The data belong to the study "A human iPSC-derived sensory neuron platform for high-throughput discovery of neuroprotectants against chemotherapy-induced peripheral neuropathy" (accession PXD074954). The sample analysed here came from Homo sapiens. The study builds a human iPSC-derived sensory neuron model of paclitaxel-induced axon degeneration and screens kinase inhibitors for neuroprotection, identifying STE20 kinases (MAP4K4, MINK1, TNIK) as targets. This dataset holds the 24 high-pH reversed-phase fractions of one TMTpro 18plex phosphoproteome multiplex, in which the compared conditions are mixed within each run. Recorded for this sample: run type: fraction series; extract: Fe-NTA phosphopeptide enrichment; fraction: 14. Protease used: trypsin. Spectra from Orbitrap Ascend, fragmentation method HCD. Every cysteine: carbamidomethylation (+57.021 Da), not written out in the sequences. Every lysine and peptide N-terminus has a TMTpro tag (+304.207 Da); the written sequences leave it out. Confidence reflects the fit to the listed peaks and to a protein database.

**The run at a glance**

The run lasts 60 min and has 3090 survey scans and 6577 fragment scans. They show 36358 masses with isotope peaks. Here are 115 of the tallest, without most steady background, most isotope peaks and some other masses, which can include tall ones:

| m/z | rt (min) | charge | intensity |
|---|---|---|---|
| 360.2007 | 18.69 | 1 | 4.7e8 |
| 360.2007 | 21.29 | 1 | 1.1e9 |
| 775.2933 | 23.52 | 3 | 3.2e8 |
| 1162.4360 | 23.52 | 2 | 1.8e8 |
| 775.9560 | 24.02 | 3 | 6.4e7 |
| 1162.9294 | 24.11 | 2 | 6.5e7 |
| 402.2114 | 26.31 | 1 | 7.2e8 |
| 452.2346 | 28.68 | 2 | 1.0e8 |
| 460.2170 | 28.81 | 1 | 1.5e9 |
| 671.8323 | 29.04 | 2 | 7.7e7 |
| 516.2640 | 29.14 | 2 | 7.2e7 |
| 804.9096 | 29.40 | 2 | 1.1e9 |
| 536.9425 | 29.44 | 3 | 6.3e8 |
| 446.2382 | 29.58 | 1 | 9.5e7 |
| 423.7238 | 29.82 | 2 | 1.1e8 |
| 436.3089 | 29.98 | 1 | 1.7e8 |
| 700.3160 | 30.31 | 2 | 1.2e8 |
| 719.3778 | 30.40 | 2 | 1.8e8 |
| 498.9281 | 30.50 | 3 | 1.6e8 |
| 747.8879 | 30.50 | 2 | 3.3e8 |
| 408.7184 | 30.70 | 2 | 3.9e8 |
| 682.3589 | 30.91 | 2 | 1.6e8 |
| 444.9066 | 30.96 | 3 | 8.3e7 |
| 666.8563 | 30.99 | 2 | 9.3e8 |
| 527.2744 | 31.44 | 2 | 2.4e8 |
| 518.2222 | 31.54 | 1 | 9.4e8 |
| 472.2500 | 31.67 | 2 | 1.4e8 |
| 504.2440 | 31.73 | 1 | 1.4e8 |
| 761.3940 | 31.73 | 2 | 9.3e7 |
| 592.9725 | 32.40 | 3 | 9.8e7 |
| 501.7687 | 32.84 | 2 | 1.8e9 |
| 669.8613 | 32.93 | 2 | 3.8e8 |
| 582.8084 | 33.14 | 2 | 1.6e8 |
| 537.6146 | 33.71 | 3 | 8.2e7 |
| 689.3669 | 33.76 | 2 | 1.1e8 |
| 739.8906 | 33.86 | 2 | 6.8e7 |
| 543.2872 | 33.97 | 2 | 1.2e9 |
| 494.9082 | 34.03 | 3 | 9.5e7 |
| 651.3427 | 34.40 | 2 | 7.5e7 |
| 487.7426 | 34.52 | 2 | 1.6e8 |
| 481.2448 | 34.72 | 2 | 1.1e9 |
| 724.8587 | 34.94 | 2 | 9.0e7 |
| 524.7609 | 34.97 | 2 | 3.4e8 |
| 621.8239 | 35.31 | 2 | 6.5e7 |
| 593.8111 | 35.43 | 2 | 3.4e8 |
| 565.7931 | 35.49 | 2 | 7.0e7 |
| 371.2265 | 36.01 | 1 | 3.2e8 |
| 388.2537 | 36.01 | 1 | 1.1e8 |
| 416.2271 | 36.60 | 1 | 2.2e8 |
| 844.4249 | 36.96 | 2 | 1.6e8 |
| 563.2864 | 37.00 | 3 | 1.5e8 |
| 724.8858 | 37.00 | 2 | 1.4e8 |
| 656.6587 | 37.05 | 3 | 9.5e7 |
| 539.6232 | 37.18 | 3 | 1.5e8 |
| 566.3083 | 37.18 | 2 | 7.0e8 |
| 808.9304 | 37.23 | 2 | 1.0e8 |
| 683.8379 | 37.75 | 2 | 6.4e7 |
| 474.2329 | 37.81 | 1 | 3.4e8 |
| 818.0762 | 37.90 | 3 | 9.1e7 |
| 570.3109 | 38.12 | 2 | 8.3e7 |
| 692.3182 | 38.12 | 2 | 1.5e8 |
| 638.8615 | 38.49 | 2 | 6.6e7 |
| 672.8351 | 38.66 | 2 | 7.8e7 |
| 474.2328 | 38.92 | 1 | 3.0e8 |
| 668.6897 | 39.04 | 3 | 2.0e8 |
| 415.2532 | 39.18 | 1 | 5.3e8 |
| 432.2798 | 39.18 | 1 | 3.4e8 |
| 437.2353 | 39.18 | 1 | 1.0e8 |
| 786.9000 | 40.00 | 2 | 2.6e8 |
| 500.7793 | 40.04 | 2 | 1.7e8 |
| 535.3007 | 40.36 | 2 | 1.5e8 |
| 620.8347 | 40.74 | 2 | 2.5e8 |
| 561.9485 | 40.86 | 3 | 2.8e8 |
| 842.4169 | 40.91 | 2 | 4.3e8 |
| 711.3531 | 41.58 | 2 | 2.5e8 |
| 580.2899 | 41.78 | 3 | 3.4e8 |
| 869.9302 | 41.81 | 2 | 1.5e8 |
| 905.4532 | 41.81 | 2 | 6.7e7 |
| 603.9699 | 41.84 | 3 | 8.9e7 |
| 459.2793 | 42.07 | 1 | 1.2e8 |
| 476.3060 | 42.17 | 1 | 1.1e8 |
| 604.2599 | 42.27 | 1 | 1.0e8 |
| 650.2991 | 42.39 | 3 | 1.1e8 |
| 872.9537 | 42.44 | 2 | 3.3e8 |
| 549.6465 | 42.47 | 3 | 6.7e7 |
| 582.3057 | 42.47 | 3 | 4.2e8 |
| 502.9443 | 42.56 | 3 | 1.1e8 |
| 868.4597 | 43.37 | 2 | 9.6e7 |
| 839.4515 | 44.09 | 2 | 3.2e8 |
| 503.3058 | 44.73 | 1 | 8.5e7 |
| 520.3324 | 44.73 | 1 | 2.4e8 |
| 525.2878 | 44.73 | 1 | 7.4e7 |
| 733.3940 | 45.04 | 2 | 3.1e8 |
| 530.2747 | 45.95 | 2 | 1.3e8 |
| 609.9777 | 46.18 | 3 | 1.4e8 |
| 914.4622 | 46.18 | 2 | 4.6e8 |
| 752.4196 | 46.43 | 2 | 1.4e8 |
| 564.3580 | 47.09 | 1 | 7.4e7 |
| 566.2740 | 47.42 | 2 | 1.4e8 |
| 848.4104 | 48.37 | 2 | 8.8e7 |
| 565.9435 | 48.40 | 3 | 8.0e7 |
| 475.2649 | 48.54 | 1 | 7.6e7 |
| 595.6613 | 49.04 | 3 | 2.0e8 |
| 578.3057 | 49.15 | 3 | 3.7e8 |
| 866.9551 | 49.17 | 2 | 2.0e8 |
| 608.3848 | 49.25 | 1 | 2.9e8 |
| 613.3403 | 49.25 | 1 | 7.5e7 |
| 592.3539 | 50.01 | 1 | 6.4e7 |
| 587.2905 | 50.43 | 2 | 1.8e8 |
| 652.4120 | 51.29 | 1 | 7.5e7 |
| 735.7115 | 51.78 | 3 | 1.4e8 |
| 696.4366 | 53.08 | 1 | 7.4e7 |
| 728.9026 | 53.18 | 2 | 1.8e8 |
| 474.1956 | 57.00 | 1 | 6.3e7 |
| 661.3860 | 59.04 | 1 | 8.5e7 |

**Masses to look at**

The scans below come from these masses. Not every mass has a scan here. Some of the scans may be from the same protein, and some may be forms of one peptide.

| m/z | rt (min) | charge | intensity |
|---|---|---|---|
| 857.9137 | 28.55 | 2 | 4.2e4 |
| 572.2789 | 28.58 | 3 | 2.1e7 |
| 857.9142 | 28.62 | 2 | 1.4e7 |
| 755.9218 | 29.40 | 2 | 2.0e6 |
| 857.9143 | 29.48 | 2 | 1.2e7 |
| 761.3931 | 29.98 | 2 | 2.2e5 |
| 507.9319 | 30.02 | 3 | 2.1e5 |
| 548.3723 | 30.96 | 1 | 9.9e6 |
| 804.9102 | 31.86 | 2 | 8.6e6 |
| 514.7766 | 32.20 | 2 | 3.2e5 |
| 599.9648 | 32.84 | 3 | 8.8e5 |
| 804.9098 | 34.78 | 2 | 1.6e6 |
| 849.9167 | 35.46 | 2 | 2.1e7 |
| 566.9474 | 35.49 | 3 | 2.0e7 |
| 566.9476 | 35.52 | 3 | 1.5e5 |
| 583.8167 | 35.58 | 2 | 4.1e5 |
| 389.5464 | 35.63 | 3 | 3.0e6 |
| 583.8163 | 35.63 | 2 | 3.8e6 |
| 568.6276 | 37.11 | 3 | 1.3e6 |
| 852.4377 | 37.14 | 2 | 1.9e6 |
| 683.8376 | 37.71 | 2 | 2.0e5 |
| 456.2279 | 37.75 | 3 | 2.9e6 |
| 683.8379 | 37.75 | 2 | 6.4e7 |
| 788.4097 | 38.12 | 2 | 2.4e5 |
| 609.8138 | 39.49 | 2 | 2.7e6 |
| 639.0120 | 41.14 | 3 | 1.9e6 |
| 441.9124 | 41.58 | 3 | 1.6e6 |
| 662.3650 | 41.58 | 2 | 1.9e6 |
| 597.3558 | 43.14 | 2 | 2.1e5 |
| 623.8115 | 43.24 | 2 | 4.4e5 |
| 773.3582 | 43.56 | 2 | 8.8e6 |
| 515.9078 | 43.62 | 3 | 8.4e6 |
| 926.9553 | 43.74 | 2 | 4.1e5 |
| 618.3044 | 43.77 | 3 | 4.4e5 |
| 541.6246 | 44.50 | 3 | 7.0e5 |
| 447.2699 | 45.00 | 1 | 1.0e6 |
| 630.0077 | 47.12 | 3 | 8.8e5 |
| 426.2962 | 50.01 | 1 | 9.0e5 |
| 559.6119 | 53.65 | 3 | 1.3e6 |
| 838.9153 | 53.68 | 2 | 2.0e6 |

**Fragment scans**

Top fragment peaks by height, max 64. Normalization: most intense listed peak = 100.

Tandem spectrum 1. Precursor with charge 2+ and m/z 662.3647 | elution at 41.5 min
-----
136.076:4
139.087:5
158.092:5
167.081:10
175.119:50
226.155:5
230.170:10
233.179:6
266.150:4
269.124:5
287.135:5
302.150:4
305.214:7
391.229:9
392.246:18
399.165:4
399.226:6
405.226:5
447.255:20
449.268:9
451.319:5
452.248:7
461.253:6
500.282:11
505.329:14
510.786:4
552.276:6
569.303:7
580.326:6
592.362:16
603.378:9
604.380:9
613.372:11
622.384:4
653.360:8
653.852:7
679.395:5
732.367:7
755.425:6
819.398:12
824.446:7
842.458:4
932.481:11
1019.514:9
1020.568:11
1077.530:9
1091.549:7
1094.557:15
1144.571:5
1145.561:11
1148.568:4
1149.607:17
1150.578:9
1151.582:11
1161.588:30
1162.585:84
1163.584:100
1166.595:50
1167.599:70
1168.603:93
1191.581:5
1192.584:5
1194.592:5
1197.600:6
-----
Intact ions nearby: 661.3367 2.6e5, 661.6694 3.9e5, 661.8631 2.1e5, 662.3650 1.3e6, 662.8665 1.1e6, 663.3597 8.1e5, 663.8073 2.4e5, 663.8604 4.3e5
Proposed sequence: SLSYS[Dehydrated]PVER (probable, 90%)
Source protein: Serine/arginine repetitive matrix protein 2 (SRRM2, Q9UQ35)
Ions assigned: immonium Y 136.076, y1-17 158.092, y1 175.119, int S[Dehydrated]PV 266.150, y2-17 287.135, tag ion 305.214, b1 392.246, y4 500.282, b2 505.329, y5-17 552.276, y5 569.303, b3 592.362, parent-18^2 653.360, parent-17^2 653.852, y6 732.367, b4 755.425, y7 819.398, b5 824.446, y8 932.481, b7 1020.568, b8 1149.607

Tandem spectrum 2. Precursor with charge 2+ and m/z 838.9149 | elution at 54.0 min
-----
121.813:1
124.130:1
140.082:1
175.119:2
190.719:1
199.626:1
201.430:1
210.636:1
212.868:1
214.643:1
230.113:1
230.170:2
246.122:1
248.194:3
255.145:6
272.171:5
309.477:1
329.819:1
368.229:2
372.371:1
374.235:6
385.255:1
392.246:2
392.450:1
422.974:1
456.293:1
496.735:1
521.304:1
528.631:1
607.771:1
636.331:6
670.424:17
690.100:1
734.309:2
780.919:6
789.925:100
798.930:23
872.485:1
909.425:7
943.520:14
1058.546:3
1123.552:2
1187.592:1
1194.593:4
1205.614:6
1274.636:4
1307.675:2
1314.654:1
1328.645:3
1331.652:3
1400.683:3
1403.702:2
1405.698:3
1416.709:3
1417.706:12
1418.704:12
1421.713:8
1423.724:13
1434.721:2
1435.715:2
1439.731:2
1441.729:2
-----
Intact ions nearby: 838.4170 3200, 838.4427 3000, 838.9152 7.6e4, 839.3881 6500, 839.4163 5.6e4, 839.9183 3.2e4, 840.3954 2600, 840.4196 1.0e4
Proposed sequence: S[Phospho]FDASDTLALPR (confident, 99%)
Source protein: Migration and invasion-inhibitory protein (MIIP, Q5JXC2)
Ions assigned: y1 175.119, y2-17 255.145, y2 272.171, y3-17 368.229, y3 385.255, y4 456.293, b2-98 521.304, b3-98 636.331, y6 670.424, b3 734.309, parent-98^2 789.925, y8 872.485, b6-98 909.425, y9 943.520, y10 1058.546, b8-98 1123.552, b9-98 1194.593, y11 1205.614, b10-98 1307.675

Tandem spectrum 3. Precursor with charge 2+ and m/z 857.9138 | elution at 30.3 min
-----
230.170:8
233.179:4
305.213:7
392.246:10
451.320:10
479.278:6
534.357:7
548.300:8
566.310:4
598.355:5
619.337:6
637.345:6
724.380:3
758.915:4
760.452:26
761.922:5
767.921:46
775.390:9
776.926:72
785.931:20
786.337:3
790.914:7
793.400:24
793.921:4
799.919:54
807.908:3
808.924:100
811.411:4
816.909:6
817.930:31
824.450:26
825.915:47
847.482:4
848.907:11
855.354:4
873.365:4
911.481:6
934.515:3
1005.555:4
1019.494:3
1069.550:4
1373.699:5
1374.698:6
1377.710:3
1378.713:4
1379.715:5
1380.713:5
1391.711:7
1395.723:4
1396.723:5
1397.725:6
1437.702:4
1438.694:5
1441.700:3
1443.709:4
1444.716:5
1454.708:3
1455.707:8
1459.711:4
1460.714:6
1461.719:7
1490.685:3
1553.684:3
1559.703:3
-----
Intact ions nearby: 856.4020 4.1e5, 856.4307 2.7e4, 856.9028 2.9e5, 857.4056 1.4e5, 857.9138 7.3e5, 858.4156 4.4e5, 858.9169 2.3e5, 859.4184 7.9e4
Proposed sequence: SSSAS[Phospho]SPEM[Oxidation]K (possible, 45%); else SSSASS[Phospho]PEM[Oxidation]K (unlikely, 35%); else SSS[Phospho]ASSPEM[Oxidation]K (unlikely, 15%)
Source protein: Serine/arginine repetitive matrix protein 2 (SRRM2, Q9UQ35)
Ions assigned (first sequence): tag ion 305.213, b1 392.246, y1 451.320, b2 479.278, y2-64 534.357, b3-18 548.300, b3 566.310, y2 598.355, b4-18 619.337, b4 637.345, y4-64 760.452, b5-18 786.337, b6-98 793.400, parent-98^2 808.924, y4 824.450, parent-64^2 825.915, y5-64 847.482, parent-18^2 848.907, b6-18 873.365, y5 911.481, b8-98 1019.494

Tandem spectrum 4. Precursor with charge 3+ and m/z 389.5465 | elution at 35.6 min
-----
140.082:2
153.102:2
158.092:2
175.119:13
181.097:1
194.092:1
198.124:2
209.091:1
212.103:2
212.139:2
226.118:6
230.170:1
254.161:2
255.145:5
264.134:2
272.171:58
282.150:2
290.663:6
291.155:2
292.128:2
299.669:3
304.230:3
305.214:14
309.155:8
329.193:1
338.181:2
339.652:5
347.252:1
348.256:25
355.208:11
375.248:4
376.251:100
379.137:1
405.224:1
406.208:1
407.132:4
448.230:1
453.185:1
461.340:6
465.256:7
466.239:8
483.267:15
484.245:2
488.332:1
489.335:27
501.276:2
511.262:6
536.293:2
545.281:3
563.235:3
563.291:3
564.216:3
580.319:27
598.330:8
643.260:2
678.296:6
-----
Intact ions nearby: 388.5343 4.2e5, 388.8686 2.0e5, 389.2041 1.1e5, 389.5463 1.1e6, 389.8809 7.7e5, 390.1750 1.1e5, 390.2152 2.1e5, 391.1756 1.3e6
Proposed sequence: ALPQT[Phospho]PR (confident, 99%)
Source protein: Serine/arginine repetitive matrix protein 2 (SRRM2, Q9UQ35)
Ions assigned: y1-17 158.092, y1 175.119, int PQ-28 198.124, int PQ 226.118, y2-18 254.161, y2-17 255.145, y2 272.171, y5-98^2 290.663, tag ion 305.214, y5^2 339.652, a1 348.256, y3-98 355.208, b1 376.251, int PQT[Phospho] 407.132, y3 453.185, a2 461.340, y4-98 483.267, b2 489.335, y4-18 563.235, y4-17 564.216, y5-98 580.319, y5 678.296

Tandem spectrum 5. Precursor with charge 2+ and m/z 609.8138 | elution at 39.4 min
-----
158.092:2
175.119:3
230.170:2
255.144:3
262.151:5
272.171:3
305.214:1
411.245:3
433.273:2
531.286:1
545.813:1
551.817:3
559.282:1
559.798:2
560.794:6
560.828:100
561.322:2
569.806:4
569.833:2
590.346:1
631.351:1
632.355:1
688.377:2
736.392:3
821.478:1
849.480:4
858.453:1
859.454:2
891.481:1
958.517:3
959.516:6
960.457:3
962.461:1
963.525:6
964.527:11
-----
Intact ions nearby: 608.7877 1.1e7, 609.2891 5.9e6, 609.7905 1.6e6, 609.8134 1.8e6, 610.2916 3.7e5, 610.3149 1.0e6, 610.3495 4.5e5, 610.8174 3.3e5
Proposed sequence: QYAS[Phospho]LPR (likely, 70%); else something else (unlikely, 30%)
Source protein: Partitioning defective 3 homolog B (PARD3B, Q8TEW8), if the peptide is right
Ions assigned: y1-17 158.092, y1 175.119, y2-17 255.144, y2 272.171, tag ion 305.214, b1 433.273, parent-98^2 560.828, y6-98 688.377, b4-98 736.392, b5-98 849.480

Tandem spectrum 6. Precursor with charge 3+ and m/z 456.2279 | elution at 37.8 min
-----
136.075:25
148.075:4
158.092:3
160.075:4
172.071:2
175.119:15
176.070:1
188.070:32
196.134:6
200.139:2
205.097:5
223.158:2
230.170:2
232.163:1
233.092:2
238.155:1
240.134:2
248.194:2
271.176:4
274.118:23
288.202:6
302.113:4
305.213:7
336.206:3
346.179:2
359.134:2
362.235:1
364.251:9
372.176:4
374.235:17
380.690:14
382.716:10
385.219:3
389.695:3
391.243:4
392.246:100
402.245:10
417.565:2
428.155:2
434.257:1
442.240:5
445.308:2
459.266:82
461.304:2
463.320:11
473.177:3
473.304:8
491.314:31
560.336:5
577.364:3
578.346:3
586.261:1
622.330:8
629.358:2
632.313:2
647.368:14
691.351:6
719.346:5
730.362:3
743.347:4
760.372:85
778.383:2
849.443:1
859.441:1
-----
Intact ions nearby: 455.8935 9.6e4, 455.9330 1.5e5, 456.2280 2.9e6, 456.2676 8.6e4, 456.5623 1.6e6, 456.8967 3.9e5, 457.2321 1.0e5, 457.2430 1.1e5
Proposed sequence: SVSS[Phospho]YGNIR (confident, 98%)
Source protein: Regulatory-associated protein of mTOR (RPTOR, Q8N122)
Ions assigned: immonium Y 136.075, y1-17 158.092, int GN 172.071, y1 175.119, y2-17 271.176, y2 288.202, tag ion 305.213, y6-98^2 346.179, a1 364.251, y3-17 385.219, y7-98^2 389.695, b1 392.246, y3 402.245, y4-17 442.240, y4 459.266, a2 463.320, b2-18 473.304, b2 491.314, b3-18 560.336, b3 578.346, y5 622.330, b4-98 647.368, y6-98 691.351, y7-98 778.383

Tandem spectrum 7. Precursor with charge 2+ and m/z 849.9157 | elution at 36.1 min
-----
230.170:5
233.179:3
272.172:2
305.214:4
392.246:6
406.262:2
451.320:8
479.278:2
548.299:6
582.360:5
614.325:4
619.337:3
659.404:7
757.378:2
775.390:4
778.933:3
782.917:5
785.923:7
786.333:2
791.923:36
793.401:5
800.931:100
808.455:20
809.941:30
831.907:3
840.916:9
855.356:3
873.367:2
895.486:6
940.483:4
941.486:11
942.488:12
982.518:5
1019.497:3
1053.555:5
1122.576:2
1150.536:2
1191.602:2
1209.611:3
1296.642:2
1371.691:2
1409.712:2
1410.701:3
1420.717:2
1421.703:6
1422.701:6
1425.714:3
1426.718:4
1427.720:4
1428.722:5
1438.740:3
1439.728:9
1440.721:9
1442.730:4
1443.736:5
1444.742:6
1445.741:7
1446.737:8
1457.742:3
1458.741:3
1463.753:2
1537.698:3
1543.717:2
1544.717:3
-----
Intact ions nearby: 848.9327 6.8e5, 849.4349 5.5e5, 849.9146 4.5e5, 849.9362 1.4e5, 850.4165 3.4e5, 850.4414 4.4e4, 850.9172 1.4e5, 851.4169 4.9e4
Proposed sequence: SSS[Phospho]ASSPEMK (confident, 98%)
Source protein: Serine/arginine repetitive matrix protein 2 (SRRM2, Q9UQ35)
Ions assigned: tag ion 305.214, b1 392.246, y1 451.320, b2 479.278, b3-98 548.299, y2 582.360, b4-98 619.337, b5-18 786.333, b6-98 793.401, parent-98^2 800.931, y4 808.455, parent-18^2 840.916, b6-18 873.367, y5 895.486, y6 982.518, b8-98 1019.497, y7 1053.555, y8-98 1122.576, b9-98 1150.536, y9-98 1209.611

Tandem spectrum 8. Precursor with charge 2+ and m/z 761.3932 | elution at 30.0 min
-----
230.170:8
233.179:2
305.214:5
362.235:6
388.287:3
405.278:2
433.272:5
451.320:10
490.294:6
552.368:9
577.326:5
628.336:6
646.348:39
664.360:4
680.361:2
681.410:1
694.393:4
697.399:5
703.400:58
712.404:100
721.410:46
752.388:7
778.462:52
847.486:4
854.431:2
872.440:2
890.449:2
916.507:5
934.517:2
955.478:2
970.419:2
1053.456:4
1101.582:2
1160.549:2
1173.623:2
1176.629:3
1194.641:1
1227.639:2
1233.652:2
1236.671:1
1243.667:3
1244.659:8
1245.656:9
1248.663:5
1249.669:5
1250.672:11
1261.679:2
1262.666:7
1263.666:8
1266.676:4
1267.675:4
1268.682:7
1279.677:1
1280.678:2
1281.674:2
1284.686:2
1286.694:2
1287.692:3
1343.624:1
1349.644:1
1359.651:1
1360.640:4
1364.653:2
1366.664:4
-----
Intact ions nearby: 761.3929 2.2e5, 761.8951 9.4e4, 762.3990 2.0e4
Proposed sequence: GAGSS[Phospho]PETK (confident, 99%)
Source protein: Serine/arginine repetitive matrix protein 2 (SRRM2, Q9UQ35)
Ions assigned: tag ion 305.214, b1 362.235, a2 405.278, b2 433.272, y1 451.320, b3 490.294, y2 552.368, b4 577.326, b5-98 646.348, y3 681.410, parent-98^2 712.404, parent-18^2 752.388, y4 778.462, y5-98 847.486, b7-98 872.440, y6-98 934.517, b7 970.419, b8-18 1053.456, y8 1160.549

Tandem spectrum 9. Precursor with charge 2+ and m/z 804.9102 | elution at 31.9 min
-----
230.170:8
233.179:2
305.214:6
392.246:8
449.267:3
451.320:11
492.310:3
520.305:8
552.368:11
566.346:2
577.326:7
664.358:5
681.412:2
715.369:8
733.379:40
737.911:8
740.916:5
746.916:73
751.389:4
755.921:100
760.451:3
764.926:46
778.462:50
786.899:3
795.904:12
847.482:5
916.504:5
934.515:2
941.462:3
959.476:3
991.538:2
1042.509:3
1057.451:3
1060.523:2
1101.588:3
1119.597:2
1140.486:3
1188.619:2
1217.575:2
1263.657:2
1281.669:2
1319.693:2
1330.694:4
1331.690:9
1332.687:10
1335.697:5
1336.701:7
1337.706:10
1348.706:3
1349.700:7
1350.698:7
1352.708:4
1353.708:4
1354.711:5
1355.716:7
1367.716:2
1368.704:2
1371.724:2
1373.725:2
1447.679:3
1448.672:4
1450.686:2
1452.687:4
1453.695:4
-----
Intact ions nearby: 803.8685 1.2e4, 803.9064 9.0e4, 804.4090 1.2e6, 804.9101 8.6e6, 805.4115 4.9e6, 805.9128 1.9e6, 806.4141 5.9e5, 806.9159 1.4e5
Relative to scan 8, this peptide measures about 87.03 Da heavier. The peaks in common include that scan's y1, y2, y3 and y4. Shifted by that mass: that scan's b1 to 449.267 (b2 here), b2 to 520.305 (b3 here), b3 to 577.326 (b4 here), b4 to 664.358 (b5 here), b7 to 1057.451 (b8 here).
Proposed sequence: SGAGSS[Phospho]PETK (confident, 99%)
Source protein: Serine/arginine repetitive matrix protein 2 (SRRM2, Q9UQ35)
Ions assigned: tag ion 305.214, b1 392.246, b2 449.267, y1 451.320, a3 492.310, b3 520.305, y2 552.368, b4 577.326, b5 664.358, y3 681.412, b6-98 733.379, parent-98^2 755.921, y4-18 760.451, y4 778.462, parent-18^2 795.904, y5-98 847.482, y6-98 934.515, b8-98 959.476, y7-98 991.538, b8 1057.451, b9-98 1060.523, y9-98 1119.597, b9-18 1140.486, y9 1217.575

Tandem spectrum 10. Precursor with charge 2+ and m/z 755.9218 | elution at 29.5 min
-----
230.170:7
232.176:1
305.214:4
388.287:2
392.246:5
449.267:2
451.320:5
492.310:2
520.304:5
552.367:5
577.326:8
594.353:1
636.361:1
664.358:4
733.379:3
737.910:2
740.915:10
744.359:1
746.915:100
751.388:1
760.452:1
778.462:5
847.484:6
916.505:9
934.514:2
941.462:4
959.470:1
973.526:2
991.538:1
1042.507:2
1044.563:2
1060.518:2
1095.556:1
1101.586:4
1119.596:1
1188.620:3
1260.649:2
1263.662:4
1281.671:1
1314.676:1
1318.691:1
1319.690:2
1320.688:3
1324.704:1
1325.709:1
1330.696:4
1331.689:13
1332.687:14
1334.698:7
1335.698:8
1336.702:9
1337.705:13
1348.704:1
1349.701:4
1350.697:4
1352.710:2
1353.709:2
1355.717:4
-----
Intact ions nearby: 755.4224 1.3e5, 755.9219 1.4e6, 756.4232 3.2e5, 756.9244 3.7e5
Against scan 9, this peptide measures about 97.98 Da lighter. Shared peaks include scan 9's b1, b2, b3, b4, b5, y1, y2 and y4. Moved by the same mass: that scan's b8 to 959.470, y9 to 1119.596.
Proposed sequence: SGAGSS[Dehydrated]PETK (likely, 80%); else SGAGSSPE[Dehydrated]TK (unlikely, 5%); else something else (unlikely, 15%)
Source protein: Serine/arginine repetitive matrix protein 2 (SRRM2, Q9UQ35)
Ions assigned (first sequence): tag ion 305.214, b1 392.246, b2 449.267, y1 451.320, a3 492.310, b3 520.304, y2 552.367, b4 577.326, a5 636.361, b5 664.358, b6 733.379, parent-18^2 746.915, y4-18 760.452, y4 778.462, y5 847.484, y6-18 916.505, y6 934.514, b8-18 941.462, b8 959.470, y7-18 973.526, y7 991.538, b9-18 1042.507, y8-18 1044.563, b9 1060.518, y9-18 1101.586, y9 1119.596

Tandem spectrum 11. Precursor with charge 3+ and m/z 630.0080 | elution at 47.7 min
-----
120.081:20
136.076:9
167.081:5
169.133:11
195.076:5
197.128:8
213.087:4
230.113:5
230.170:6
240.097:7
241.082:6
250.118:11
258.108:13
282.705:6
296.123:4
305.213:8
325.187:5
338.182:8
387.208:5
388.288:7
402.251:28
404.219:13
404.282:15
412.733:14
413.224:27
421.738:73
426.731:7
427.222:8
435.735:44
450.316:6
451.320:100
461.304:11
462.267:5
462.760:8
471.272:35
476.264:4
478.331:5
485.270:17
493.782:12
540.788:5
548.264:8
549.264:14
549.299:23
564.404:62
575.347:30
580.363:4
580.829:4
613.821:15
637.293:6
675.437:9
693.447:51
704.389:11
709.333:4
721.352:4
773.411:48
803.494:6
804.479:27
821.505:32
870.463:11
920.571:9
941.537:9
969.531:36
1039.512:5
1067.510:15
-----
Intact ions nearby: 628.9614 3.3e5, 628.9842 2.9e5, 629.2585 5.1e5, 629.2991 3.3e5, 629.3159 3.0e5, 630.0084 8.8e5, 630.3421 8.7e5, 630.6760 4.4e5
Proposed sequence: VGNES[Phospho]PVQELK (confident, 99%)
Source protein: WD repeat-containing protein 44 (WDR44, Q5JSH3)
Ions assigned: int PV-28 169.133, int PV 197.128, int QE-28 230.113, int QE-18 240.097, int QE 258.108, y2^2 282.705, tag ion 305.213, int PVQ 325.187, y4-18^2 402.251, b1 404.282, y1 451.320, b2 461.304, y2 564.404, b3 575.347, y3-18 675.437, y3 693.447, b4 704.389, b5-98 773.411, y4-18 803.494, y4-17 804.479, y4 821.505, b6-98 870.463, y5 920.571, b7-98 969.531, a7 1039.512, b7 1067.510

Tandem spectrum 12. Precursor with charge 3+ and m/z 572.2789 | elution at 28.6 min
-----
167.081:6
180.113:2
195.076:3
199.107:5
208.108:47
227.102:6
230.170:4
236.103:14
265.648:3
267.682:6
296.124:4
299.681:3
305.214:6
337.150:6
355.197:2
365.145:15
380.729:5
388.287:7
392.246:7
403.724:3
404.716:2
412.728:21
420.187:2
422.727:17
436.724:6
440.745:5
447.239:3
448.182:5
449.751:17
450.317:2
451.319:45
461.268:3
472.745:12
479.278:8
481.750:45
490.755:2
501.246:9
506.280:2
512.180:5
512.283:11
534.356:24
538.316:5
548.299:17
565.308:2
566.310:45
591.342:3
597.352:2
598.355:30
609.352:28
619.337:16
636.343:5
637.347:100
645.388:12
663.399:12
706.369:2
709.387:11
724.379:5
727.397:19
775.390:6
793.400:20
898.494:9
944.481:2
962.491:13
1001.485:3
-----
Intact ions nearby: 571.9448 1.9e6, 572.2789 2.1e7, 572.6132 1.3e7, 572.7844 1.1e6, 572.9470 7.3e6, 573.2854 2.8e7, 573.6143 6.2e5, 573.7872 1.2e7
Against scan 7, this peptide measures about 16.00 Da heavier. The peaks in common include scan 7's b1, b2 and y1. Shifted by that mass: scan 7's y2 to 598.355.
Proposed sequence: SSSASS[Phospho]PEM[Oxidation]K (confident, 99%)
Source protein: Serine/arginine repetitive matrix protein 2 (SRRM2, Q9UQ35)
Ions assigned: int PE-28 199.107, int PE 227.102, y2-64^2 267.682, y2^2 299.681, tag ion 305.214, y3-18^2 355.197, y4-64^2 380.729, b1 392.246, y4-18^2 403.724, y4^2 412.728, y5-98^2 447.239, y1 451.319, b2-18 461.268, b2 479.278, y6-98^2 490.755, y2-64 534.356, a3 538.316, b3-18 548.299, b3 566.310, y2 598.355, a4 609.352, b4-18 619.337, b4 637.347, y3-64 663.399, b5-18 706.369, y3-18 709.387, b5 724.379, y3 727.397, b6-98 793.400

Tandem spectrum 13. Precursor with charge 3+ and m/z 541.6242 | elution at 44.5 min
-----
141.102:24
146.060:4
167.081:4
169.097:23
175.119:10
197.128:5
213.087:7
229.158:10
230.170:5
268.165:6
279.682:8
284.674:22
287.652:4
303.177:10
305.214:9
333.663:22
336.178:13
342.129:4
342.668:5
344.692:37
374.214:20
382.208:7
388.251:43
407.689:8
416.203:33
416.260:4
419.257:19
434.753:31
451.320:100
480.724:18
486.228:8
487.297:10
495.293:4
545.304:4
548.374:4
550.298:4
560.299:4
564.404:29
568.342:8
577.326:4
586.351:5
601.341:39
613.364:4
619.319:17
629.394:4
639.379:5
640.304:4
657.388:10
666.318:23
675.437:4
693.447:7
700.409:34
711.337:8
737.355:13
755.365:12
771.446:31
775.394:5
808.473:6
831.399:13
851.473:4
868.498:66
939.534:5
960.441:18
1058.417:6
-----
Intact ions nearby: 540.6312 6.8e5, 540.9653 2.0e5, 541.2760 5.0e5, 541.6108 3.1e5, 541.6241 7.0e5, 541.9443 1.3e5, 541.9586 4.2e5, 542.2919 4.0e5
Proposed sequence: T[Phospho]PTAPAVNLAGAR (confident, 99%)
Source protein: Serine/arginine repetitive matrix protein 2 (SRRM2, Q9UQ35)
Ions assigned: y1 175.119, int PAV 268.165, y3 303.177, tag ion 305.214, y4 374.214, int PAVN 382.208, y9^2 434.753, b1 486.228, y5 487.297, int PAVNL 495.293, b3-98 586.351, y6 601.341, b4-98 657.388, b3-18 666.318, y7 700.409, b4-18 737.355, b4 755.365, y8 771.446, y9-17 851.473, y9 868.498, y10 939.534

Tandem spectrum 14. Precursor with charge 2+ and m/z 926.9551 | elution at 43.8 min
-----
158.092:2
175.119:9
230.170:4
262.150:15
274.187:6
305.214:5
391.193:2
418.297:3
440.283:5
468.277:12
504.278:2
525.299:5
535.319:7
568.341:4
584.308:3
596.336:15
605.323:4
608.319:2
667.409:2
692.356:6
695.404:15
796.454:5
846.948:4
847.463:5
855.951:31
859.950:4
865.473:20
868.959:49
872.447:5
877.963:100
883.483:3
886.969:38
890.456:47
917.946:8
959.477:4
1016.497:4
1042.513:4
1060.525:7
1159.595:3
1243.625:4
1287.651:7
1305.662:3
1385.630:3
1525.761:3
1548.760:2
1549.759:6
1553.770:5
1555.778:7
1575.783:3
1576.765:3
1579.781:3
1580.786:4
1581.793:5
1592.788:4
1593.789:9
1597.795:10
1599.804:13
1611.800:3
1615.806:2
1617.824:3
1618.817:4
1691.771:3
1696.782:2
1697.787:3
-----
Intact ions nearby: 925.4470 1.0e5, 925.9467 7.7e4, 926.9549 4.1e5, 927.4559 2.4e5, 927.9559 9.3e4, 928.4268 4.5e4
Proposed sequence: YGAVTS[Phospho]PTSTLESR (probable, 95%)
Source protein: Protein TANC2 (TANC2, Q9HCD6)
Ions assigned: y1-17 158.092, y1 175.119, y2 262.150, tag ion 305.214, y3 391.193, a1 440.283, b1 468.277, y4 504.278, b2 525.299, a3 568.341, b3 596.336, y5 605.323, a4 667.409, y6 692.356, b4 695.404, b5 796.454, b6-98 865.473, y8-18 872.447, parent-98^2 877.963, y8 890.456, parent-18^2 917.946, y9-98 959.477, y10-98 1060.525, y11-98 1159.595, y13-98 1287.651, y13 1385.630

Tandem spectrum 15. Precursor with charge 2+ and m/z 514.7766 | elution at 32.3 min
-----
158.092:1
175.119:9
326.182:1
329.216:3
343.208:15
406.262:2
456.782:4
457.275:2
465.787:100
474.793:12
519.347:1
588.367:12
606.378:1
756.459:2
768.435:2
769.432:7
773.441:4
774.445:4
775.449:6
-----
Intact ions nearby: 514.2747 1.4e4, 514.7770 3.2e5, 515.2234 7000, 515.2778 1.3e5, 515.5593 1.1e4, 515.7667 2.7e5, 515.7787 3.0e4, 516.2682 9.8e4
Proposed sequence: not identified

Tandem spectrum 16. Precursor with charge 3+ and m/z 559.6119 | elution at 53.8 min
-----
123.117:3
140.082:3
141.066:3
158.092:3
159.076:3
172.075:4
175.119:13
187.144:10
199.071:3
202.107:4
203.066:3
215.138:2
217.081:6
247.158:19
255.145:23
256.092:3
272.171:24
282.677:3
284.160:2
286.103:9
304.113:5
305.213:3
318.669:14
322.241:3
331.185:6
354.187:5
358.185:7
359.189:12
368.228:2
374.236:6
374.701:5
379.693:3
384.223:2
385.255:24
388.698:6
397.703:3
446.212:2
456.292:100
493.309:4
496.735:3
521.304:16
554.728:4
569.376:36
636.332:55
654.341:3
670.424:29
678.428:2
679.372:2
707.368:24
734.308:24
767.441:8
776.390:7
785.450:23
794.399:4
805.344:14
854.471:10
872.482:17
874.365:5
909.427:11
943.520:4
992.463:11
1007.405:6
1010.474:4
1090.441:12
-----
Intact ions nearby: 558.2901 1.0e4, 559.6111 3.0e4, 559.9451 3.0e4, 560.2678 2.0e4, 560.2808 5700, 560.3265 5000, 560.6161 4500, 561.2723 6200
The same neutral mass as scan 2, in a different charge state and at about the same time. Shared peaks include that scan's b3, y1, y2, y3, y4, y6, y8 and y9.
Proposed sequence: S[Phospho]FDASDTLALPR (confident, 99%)
Source protein: Migration and invasion-inhibitory protein (MIIP, Q5JXC2)
Ions assigned: int AS-18 141.066, y1-17 158.092, int AS 159.076, y1 175.119, int TL-28 187.144, int DT-18 199.071, int SD 203.066, int TL 215.138, int DT 217.081, y2-17 255.145, y2 272.171, int SDT-18 286.103, int SDT 304.113, tag ion 305.213, y3-17 368.228, y7-18^2 384.223, y3 385.255, y4 456.292, b2-98 521.304, y5 569.376, b3-98 636.332, y6 670.424, b4-98 707.368, b3 734.308, y7-18 767.441, y7 785.450, b5-98 794.399, b4 805.344, y8-18 854.471, y8 872.482, b5-18 874.365, b6-98 909.427, y9 943.520, b6 1007.405, b7-98 1010.474, b7-18 1090.441

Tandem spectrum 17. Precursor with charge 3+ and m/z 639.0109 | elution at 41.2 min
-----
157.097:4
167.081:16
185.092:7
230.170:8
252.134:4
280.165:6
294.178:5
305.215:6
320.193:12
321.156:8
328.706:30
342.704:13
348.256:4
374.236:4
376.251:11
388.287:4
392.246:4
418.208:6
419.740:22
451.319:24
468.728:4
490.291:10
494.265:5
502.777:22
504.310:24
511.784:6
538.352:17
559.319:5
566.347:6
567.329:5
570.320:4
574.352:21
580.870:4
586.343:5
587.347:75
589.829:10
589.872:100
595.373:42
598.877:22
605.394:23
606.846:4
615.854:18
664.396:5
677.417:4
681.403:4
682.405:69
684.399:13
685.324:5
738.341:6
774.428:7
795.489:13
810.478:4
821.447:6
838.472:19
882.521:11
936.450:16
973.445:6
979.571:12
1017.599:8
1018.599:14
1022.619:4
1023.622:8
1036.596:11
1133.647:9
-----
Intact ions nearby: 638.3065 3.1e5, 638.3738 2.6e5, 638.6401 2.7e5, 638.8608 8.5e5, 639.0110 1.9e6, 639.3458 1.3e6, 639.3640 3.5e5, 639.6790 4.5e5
Proposed sequence: AQT[Phospho]PPGPSLSGSK (confident, 99%)
Source protein: Serine/arginine repetitive matrix protein 2 (SRRM2, Q9UQ35)
Ions assigned: int PS-28 157.097, int PS-18 167.081, int PS 185.092, int PPG 252.134, tag ion 305.215, a1 348.256, b1 376.251, y1 451.319, y7^2 490.291, b2 504.310, y2 538.352, y9^2 567.329, b3-98 587.347, y3 595.373, y10-18^2 606.846, y10^2 615.854, y4-18 664.396, y4 682.405, b4-98 684.399, b3 685.324, y5 795.489, b6-98 838.472, y6 882.521, b6 936.450, y7 979.571, y8 1036.596, y9 1133.647

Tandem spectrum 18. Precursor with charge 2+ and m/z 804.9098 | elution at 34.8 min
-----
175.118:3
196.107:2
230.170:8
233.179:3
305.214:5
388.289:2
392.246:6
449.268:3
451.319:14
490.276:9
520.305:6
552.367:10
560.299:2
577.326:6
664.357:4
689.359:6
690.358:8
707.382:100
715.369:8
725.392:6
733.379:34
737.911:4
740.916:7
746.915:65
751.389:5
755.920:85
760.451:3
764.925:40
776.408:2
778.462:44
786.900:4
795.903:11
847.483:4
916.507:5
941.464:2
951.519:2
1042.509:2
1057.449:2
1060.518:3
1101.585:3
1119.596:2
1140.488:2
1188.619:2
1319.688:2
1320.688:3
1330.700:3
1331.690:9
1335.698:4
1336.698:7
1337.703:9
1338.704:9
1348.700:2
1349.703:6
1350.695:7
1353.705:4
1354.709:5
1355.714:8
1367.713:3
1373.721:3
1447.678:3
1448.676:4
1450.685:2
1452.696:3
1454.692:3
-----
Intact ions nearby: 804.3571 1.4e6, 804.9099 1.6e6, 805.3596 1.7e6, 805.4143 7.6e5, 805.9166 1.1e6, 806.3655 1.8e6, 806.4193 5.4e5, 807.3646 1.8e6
The same precursor as scan 9, but 3 min later. The peaks in common include that scan's b2, b3, b4, b5, b8, y1, y2 and y4.
Proposed sequence: SGAGSS[Phospho]PETK (confident, 99%)
Source protein: Serine/arginine repetitive matrix protein 2 (SRRM2, Q9UQ35)
Ions assigned: tag ion 305.214, b1 392.246, b2 449.268, y1 451.319, b3 520.305, y2 552.367, y9-98^2 560.299, b4 577.326, b5 664.357, b6-98 733.379, parent-98^2 755.920, y4-18 760.451, y4 778.462, parent-18^2 795.903, y5-98 847.483, b8 1057.449, b9-98 1060.518, y9-98 1119.596, b9-18 1140.488

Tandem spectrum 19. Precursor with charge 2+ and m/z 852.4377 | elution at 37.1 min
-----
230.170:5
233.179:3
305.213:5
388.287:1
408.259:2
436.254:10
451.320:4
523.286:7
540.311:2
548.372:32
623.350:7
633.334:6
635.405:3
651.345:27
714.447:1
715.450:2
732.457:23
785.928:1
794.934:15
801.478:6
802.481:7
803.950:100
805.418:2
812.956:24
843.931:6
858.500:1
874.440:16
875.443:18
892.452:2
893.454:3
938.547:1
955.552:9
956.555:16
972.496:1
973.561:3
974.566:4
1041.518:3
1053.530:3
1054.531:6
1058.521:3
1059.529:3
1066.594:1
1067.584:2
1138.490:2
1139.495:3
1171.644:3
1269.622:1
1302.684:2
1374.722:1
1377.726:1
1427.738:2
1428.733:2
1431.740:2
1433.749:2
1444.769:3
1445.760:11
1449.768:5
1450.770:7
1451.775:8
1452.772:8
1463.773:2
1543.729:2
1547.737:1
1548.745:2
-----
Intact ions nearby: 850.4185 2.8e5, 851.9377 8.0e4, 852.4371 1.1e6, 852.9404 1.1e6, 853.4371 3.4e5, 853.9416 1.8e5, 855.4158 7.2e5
Proposed sequence: MSQPGS[Phospho]PSPK (confident, 98%)
Source protein: Chromodomain-helicase-DNA-binding protein 4 (CHD4, Q14839)
Ions assigned: tag ion 305.213, a1 408.259, b1 436.254, y1 451.320, b2 523.286, y2 548.372, a3 623.350, b3-18 633.334, y3 635.405, b3 651.345, y4-18 714.447, y4 732.457, y5-98 801.478, b5 805.418, parent-17^2 843.931, y6-98 858.500, b6-98 874.440, b6-98 iso1 875.443, y7-98 955.552, y7 1053.530, b8-98 1058.521, b8-98 iso1 1059.529, b8-18 1138.490

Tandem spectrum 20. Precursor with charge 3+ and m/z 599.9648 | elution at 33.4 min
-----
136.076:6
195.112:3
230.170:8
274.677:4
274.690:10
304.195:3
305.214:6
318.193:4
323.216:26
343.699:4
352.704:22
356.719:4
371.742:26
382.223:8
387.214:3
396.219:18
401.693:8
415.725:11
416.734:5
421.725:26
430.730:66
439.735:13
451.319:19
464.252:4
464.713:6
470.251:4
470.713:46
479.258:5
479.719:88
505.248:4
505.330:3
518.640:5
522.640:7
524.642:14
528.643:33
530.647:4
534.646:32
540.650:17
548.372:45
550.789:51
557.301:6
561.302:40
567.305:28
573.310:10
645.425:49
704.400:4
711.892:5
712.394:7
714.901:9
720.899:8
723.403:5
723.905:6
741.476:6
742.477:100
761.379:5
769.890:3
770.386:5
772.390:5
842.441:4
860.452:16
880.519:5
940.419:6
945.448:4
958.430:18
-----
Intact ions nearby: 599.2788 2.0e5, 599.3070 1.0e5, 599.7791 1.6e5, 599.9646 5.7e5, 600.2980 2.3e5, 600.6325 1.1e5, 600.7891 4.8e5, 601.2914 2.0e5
Proposed sequence: SRSS[Phospho]SS[Phospho]PPPK (probable, 85%); else SRS[Phospho]SSS[Phospho]PPPK (unlikely, 5%)
Source protein: Serine/arginine repetitive matrix protein 2 (SRRM2, Q9UQ35)
Ions assigned (first sequence): int PP 195.112, b2^2 274.677, y2^2 274.690, tag ion 305.214, b3^2 318.193, y3^2 323.216, b4-98^2 352.704, y4^2 371.742, b5-98^2 396.219, b4^2 401.693, y1 451.319, b6-98^2 479.719, y2 548.372, parent-98^3 567.305, y3 645.425, b4-98 704.400, y4 742.477, b6-98 958.430

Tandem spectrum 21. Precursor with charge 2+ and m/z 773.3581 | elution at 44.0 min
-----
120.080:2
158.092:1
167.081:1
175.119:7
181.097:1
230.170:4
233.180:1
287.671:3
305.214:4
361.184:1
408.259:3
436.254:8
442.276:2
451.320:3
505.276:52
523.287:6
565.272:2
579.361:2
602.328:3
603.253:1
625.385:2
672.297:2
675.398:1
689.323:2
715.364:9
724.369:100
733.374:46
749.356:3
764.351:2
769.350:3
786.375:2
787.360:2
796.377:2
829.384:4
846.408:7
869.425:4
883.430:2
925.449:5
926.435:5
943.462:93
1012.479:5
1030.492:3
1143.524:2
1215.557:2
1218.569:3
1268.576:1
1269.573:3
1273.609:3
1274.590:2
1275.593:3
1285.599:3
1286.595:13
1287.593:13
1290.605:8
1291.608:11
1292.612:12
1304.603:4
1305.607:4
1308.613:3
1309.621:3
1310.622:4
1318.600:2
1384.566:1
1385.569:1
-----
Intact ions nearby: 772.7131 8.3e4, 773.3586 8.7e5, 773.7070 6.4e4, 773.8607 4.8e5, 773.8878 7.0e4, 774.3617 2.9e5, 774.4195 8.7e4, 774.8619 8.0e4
Proposed sequence: MS[Phospho]PPPSGFGER (confident, 99%)
Source protein: Isoform 2 of Ribonucleoprotein PTB-binding 1 (RAVER1, Q8IY67-2)
Ions assigned: immonium F 120.080, y1-17 158.092, y1 175.119, tag ion 305.214, y3 361.184, a1 408.259, b1 436.254, b2-98 505.276, y5 565.272, b3-98 602.328, b2 603.253, parent-98^2 724.369, y7 749.356, parent-18^2 764.351, y8-17 829.384, y8 846.408, y9-18 925.449, y9-17 926.435, y9 943.462, y10-98 1012.479, b10-98 1273.609

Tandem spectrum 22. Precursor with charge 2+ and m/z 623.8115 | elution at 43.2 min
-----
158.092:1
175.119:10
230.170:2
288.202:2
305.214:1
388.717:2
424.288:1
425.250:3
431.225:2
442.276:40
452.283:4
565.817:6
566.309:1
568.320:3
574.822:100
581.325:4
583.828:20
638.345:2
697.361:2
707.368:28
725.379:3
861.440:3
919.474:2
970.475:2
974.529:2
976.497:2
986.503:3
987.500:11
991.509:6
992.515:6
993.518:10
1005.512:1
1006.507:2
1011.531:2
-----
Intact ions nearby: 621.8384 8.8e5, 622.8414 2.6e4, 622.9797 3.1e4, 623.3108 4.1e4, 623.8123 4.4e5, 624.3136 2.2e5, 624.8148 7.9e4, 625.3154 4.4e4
Proposed sequence: FEGS[Phospho]PGLR (confident, 99%)
Source protein: Pre-mRNA cleavage complex 2 protein Pcf11 (PCF11, O94913)
Ions assigned: y1-17 158.092, y1 175.119, y2 288.202, tag ion 305.214, a1 424.288, y4-17 425.250, y4 442.276, b1 452.283, y6-98 568.320, parent-98^2 574.822, b2 581.325, b3 638.345, y7-98 697.361, b4-98 707.368, b6-98 861.440, b7-98 974.529

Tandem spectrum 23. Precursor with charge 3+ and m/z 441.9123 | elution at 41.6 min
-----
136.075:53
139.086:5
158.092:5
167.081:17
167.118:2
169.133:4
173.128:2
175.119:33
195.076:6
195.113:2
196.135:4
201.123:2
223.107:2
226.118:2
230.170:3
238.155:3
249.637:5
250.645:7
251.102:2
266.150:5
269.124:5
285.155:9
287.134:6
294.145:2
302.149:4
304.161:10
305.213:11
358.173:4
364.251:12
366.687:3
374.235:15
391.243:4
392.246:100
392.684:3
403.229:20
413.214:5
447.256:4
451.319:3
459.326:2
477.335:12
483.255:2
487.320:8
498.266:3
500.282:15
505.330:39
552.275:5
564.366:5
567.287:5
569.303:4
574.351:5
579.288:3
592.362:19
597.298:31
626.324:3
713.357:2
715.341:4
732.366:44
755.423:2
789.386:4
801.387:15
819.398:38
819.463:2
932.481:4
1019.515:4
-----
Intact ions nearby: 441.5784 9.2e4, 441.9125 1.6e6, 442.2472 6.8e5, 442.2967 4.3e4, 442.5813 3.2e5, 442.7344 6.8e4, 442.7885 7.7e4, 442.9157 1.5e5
Same neutral mass as scan 1, at another charge and at about the same time. Shared peaks include that scan's b3, b4, y1, y4, y5, y6, y7 and y8.
Proposed sequence: SLSYS[Dehydrated]PVER (probable, 90%)
Source protein: Serine/arginine repetitive matrix protein 2 (SRRM2, Q9UQ35)
Ions assigned: immonium Y 136.075, int S[Dehydrated]P-28 139.086, y1-17 158.092, int S[Dehydrated]P 167.081, int LS-28 173.128, y1 175.119, int LS 201.123, int SY-28 223.107, y4^2 250.645, int SY 251.102, int S[Dehydrated]PV 266.150, y5^2 285.155, y2-17 287.134, y2 304.161, tag ion 305.213, y6-17^2 358.173, a1 364.251, y6^2 366.687, b1 392.246, y3 403.229, a2 477.335, y4-17 483.255, b2-18 487.320, y4 500.282, b2 505.330, y5-17 552.275, a3 564.366, y5 569.303, b3-18 574.351, b3 592.362, y6-17 715.341, y6 732.366, b4 755.423, y7-18 801.387, y7 819.398, y8 932.481

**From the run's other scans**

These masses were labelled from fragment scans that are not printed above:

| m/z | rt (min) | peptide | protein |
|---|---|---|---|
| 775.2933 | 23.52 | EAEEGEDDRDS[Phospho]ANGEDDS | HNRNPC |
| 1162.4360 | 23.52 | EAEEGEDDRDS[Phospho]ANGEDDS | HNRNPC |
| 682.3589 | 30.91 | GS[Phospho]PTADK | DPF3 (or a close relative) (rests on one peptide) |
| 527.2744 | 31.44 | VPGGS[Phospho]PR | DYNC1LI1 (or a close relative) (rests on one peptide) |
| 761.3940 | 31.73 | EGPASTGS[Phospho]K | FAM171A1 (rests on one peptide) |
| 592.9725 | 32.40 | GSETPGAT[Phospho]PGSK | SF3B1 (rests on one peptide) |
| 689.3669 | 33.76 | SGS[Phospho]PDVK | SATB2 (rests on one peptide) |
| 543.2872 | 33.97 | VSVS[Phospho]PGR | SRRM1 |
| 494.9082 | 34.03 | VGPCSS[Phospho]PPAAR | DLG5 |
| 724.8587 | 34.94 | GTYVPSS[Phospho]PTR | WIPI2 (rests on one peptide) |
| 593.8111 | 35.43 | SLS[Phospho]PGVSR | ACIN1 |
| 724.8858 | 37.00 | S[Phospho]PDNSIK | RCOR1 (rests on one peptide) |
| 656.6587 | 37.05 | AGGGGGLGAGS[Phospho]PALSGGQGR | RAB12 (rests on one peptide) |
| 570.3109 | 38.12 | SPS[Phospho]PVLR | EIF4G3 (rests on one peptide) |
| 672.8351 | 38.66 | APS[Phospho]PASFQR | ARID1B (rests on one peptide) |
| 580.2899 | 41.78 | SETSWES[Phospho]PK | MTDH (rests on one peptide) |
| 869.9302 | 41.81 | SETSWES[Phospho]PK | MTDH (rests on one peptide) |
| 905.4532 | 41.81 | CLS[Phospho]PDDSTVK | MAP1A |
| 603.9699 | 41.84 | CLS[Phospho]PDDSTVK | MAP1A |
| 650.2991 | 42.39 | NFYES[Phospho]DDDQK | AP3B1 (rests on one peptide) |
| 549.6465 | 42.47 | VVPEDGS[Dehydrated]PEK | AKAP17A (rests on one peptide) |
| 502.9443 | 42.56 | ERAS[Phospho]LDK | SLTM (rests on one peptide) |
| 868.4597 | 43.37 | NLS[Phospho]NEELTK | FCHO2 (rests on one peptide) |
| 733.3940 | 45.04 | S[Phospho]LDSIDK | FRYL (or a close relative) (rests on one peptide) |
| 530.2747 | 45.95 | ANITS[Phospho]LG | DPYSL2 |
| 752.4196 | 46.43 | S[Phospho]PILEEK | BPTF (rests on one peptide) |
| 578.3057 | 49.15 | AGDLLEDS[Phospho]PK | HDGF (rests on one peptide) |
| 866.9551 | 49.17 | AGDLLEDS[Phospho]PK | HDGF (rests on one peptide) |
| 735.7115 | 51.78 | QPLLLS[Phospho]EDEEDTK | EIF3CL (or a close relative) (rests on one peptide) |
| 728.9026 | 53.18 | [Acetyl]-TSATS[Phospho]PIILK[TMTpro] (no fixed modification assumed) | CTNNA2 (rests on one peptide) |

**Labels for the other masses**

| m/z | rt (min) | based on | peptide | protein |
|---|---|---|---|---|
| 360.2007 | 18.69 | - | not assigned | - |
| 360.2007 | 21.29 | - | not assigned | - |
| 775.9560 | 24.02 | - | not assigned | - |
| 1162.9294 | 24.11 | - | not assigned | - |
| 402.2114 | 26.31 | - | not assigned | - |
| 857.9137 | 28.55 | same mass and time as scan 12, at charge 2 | SSSASS[Phospho]PEM[Oxidation]K | SRRM2 |
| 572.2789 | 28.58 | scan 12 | SSSASS[Phospho]PEM[Oxidation]K | SRRM2 |
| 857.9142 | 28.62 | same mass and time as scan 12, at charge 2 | SSSASS[Phospho]PEM[Oxidation]K | SRRM2 |
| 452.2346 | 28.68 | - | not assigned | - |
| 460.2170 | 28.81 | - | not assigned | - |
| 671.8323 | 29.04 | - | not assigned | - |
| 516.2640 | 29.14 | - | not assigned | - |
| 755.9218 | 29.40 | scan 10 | SGAGSS[Dehydrated]PETK (site uncertain) | SRRM2 |
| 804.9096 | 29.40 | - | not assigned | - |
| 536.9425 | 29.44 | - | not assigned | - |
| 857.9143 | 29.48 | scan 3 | SSSAS[Phospho]SPEM[Oxidation]K (site uncertain) | SRRM2 |
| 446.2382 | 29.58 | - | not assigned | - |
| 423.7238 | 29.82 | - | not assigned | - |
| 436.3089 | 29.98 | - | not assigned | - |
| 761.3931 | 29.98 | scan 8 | GAGSS[Phospho]PETK | SRRM2 |
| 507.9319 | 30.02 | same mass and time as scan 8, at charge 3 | GAGSS[Phospho]PETK | SRRM2 |
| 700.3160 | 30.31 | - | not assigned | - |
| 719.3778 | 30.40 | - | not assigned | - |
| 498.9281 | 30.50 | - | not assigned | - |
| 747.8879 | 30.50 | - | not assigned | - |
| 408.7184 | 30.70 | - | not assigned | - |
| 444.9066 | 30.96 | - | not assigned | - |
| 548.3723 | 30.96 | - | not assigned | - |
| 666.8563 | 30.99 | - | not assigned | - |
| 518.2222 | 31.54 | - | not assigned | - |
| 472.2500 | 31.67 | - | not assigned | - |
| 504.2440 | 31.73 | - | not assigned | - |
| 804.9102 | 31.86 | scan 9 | SGAGSS[Phospho]PETK | SRRM2 |
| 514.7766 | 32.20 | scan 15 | not assigned | - |
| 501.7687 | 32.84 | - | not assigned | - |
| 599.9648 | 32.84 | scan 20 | SRSS[Phospho]SS[Phospho]PPPK (site uncertain) | SRRM2 |
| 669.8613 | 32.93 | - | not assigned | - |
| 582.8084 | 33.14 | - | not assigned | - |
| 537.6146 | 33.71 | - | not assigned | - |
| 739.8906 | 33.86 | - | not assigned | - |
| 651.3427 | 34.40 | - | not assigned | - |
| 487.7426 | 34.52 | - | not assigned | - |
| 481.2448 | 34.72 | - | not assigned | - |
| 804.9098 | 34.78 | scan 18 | SGAGSS[Phospho]PETK | SRRM2 |
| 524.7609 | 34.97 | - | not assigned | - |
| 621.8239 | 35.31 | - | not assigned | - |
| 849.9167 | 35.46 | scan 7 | SSS[Phospho]ASSPEMK | SRRM2 |
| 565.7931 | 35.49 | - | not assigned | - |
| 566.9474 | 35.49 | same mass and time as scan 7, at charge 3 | SSS[Phospho]ASSPEMK | SRRM2 |
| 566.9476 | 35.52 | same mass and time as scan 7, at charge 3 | SSS[Phospho]ASSPEMK | SRRM2 |
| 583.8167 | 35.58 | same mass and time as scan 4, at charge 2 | ALPQT[Phospho]PR | SRRM2 |
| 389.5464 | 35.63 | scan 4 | ALPQT[Phospho]PR | SRRM2 |
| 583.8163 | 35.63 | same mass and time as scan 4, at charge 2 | ALPQT[Phospho]PR | SRRM2 |
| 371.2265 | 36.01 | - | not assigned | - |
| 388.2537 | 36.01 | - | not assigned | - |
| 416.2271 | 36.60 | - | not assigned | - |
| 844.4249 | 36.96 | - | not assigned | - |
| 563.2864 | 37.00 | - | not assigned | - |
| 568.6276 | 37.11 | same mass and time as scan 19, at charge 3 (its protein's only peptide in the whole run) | MSQPGS[Phospho]PSPK | CHD4 (rests on one peptide) |
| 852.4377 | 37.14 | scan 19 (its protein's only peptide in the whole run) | MSQPGS[Phospho]PSPK | CHD4 (rests on one peptide) |
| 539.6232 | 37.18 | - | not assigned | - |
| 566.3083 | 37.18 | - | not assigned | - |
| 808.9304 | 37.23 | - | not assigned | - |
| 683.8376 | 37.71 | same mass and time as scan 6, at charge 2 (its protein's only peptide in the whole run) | SVSS[Phospho]YGNIR | RPTOR (rests on one peptide) |
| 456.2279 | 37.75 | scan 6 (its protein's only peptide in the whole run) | SVSS[Phospho]YGNIR | RPTOR (rests on one peptide) |
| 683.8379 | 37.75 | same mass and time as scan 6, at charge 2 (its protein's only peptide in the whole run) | SVSS[Phospho]YGNIR | RPTOR (rests on one peptide) |
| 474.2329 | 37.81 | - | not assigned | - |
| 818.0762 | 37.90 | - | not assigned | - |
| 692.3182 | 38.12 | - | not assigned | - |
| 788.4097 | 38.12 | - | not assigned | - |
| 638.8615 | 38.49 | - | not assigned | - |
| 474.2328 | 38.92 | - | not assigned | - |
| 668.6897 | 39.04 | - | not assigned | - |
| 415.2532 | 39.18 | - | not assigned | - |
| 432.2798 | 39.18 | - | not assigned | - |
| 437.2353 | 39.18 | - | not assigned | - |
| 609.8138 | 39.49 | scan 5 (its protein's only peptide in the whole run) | QYAS[Phospho]LPR (uncertain) | PARD3B, if the peptide is right (rests on one peptide) |
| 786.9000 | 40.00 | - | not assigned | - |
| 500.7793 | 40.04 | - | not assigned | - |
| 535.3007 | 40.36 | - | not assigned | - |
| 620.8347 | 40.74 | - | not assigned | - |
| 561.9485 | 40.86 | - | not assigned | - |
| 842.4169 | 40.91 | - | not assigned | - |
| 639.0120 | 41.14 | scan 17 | AQT[Phospho]PPGPSLSGSK | SRRM2 |
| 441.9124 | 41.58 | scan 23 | SLSYS[Dehydrated]PVER | SRRM2 |
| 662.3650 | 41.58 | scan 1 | SLSYS[Dehydrated]PVER | SRRM2 |
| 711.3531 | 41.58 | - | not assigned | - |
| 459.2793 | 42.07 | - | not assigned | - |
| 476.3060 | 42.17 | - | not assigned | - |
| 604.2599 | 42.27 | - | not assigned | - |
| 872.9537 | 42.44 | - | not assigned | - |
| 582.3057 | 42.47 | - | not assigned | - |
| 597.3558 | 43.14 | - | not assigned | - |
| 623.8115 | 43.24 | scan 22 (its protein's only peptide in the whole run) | FEGS[Phospho]PGLR | PCF11 (rests on one peptide) |
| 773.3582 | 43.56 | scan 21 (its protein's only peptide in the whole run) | MS[Phospho]PPPSGFGER | RAVER1 (rests on one peptide) |
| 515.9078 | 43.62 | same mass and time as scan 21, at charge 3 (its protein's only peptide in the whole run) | MS[Phospho]PPPSGFGER | RAVER1 (rests on one peptide) |
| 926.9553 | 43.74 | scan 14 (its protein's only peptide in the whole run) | YGAVTS[Phospho]PTSTLESR | TANC2 (rests on one peptide) |
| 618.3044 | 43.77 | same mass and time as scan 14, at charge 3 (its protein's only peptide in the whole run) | YGAVTS[Phospho]PTSTLESR | TANC2 (rests on one peptide) |
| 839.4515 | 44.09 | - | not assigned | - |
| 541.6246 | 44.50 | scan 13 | T[Phospho]PTAPAVNLAGAR | SRRM2 |
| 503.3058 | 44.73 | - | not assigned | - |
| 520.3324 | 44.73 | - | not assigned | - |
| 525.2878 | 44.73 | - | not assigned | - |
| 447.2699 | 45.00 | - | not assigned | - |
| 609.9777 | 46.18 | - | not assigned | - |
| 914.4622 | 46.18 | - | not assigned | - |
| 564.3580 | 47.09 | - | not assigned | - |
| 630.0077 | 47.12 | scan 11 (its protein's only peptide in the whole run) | VGNES[Phospho]PVQELK | WDR44 (rests on one peptide) |
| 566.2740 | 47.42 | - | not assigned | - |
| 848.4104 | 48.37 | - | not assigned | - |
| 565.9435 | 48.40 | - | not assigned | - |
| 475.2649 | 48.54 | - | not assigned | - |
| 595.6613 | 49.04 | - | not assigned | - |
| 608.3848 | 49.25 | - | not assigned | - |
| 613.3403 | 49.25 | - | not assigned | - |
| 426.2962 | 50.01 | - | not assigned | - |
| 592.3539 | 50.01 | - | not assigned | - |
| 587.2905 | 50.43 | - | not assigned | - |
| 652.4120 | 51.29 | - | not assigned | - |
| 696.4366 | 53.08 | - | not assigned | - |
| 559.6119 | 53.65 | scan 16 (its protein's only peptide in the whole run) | S[Phospho]FDASDTLALPR | MIIP (rests on one peptide) |
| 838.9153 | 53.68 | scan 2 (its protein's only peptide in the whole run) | S[Phospho]FDASDTLALPR | MIIP (rests on one peptide) |
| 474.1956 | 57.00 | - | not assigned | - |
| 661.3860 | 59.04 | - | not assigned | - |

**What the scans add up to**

- Scans 1, 3, 4, 7, 8, 9, 10, 12, 13, 17, 18, 20 and 23: 8 peptides of Serine/arginine repetitive matrix protein 2 (SRRM2, Q9UQ35). These scans cover residues 815-824, 1001-1013, 1214-1223, 1419-1428, 1488-1494, 2289-2301 and 2690-2698 of its 2752 residues.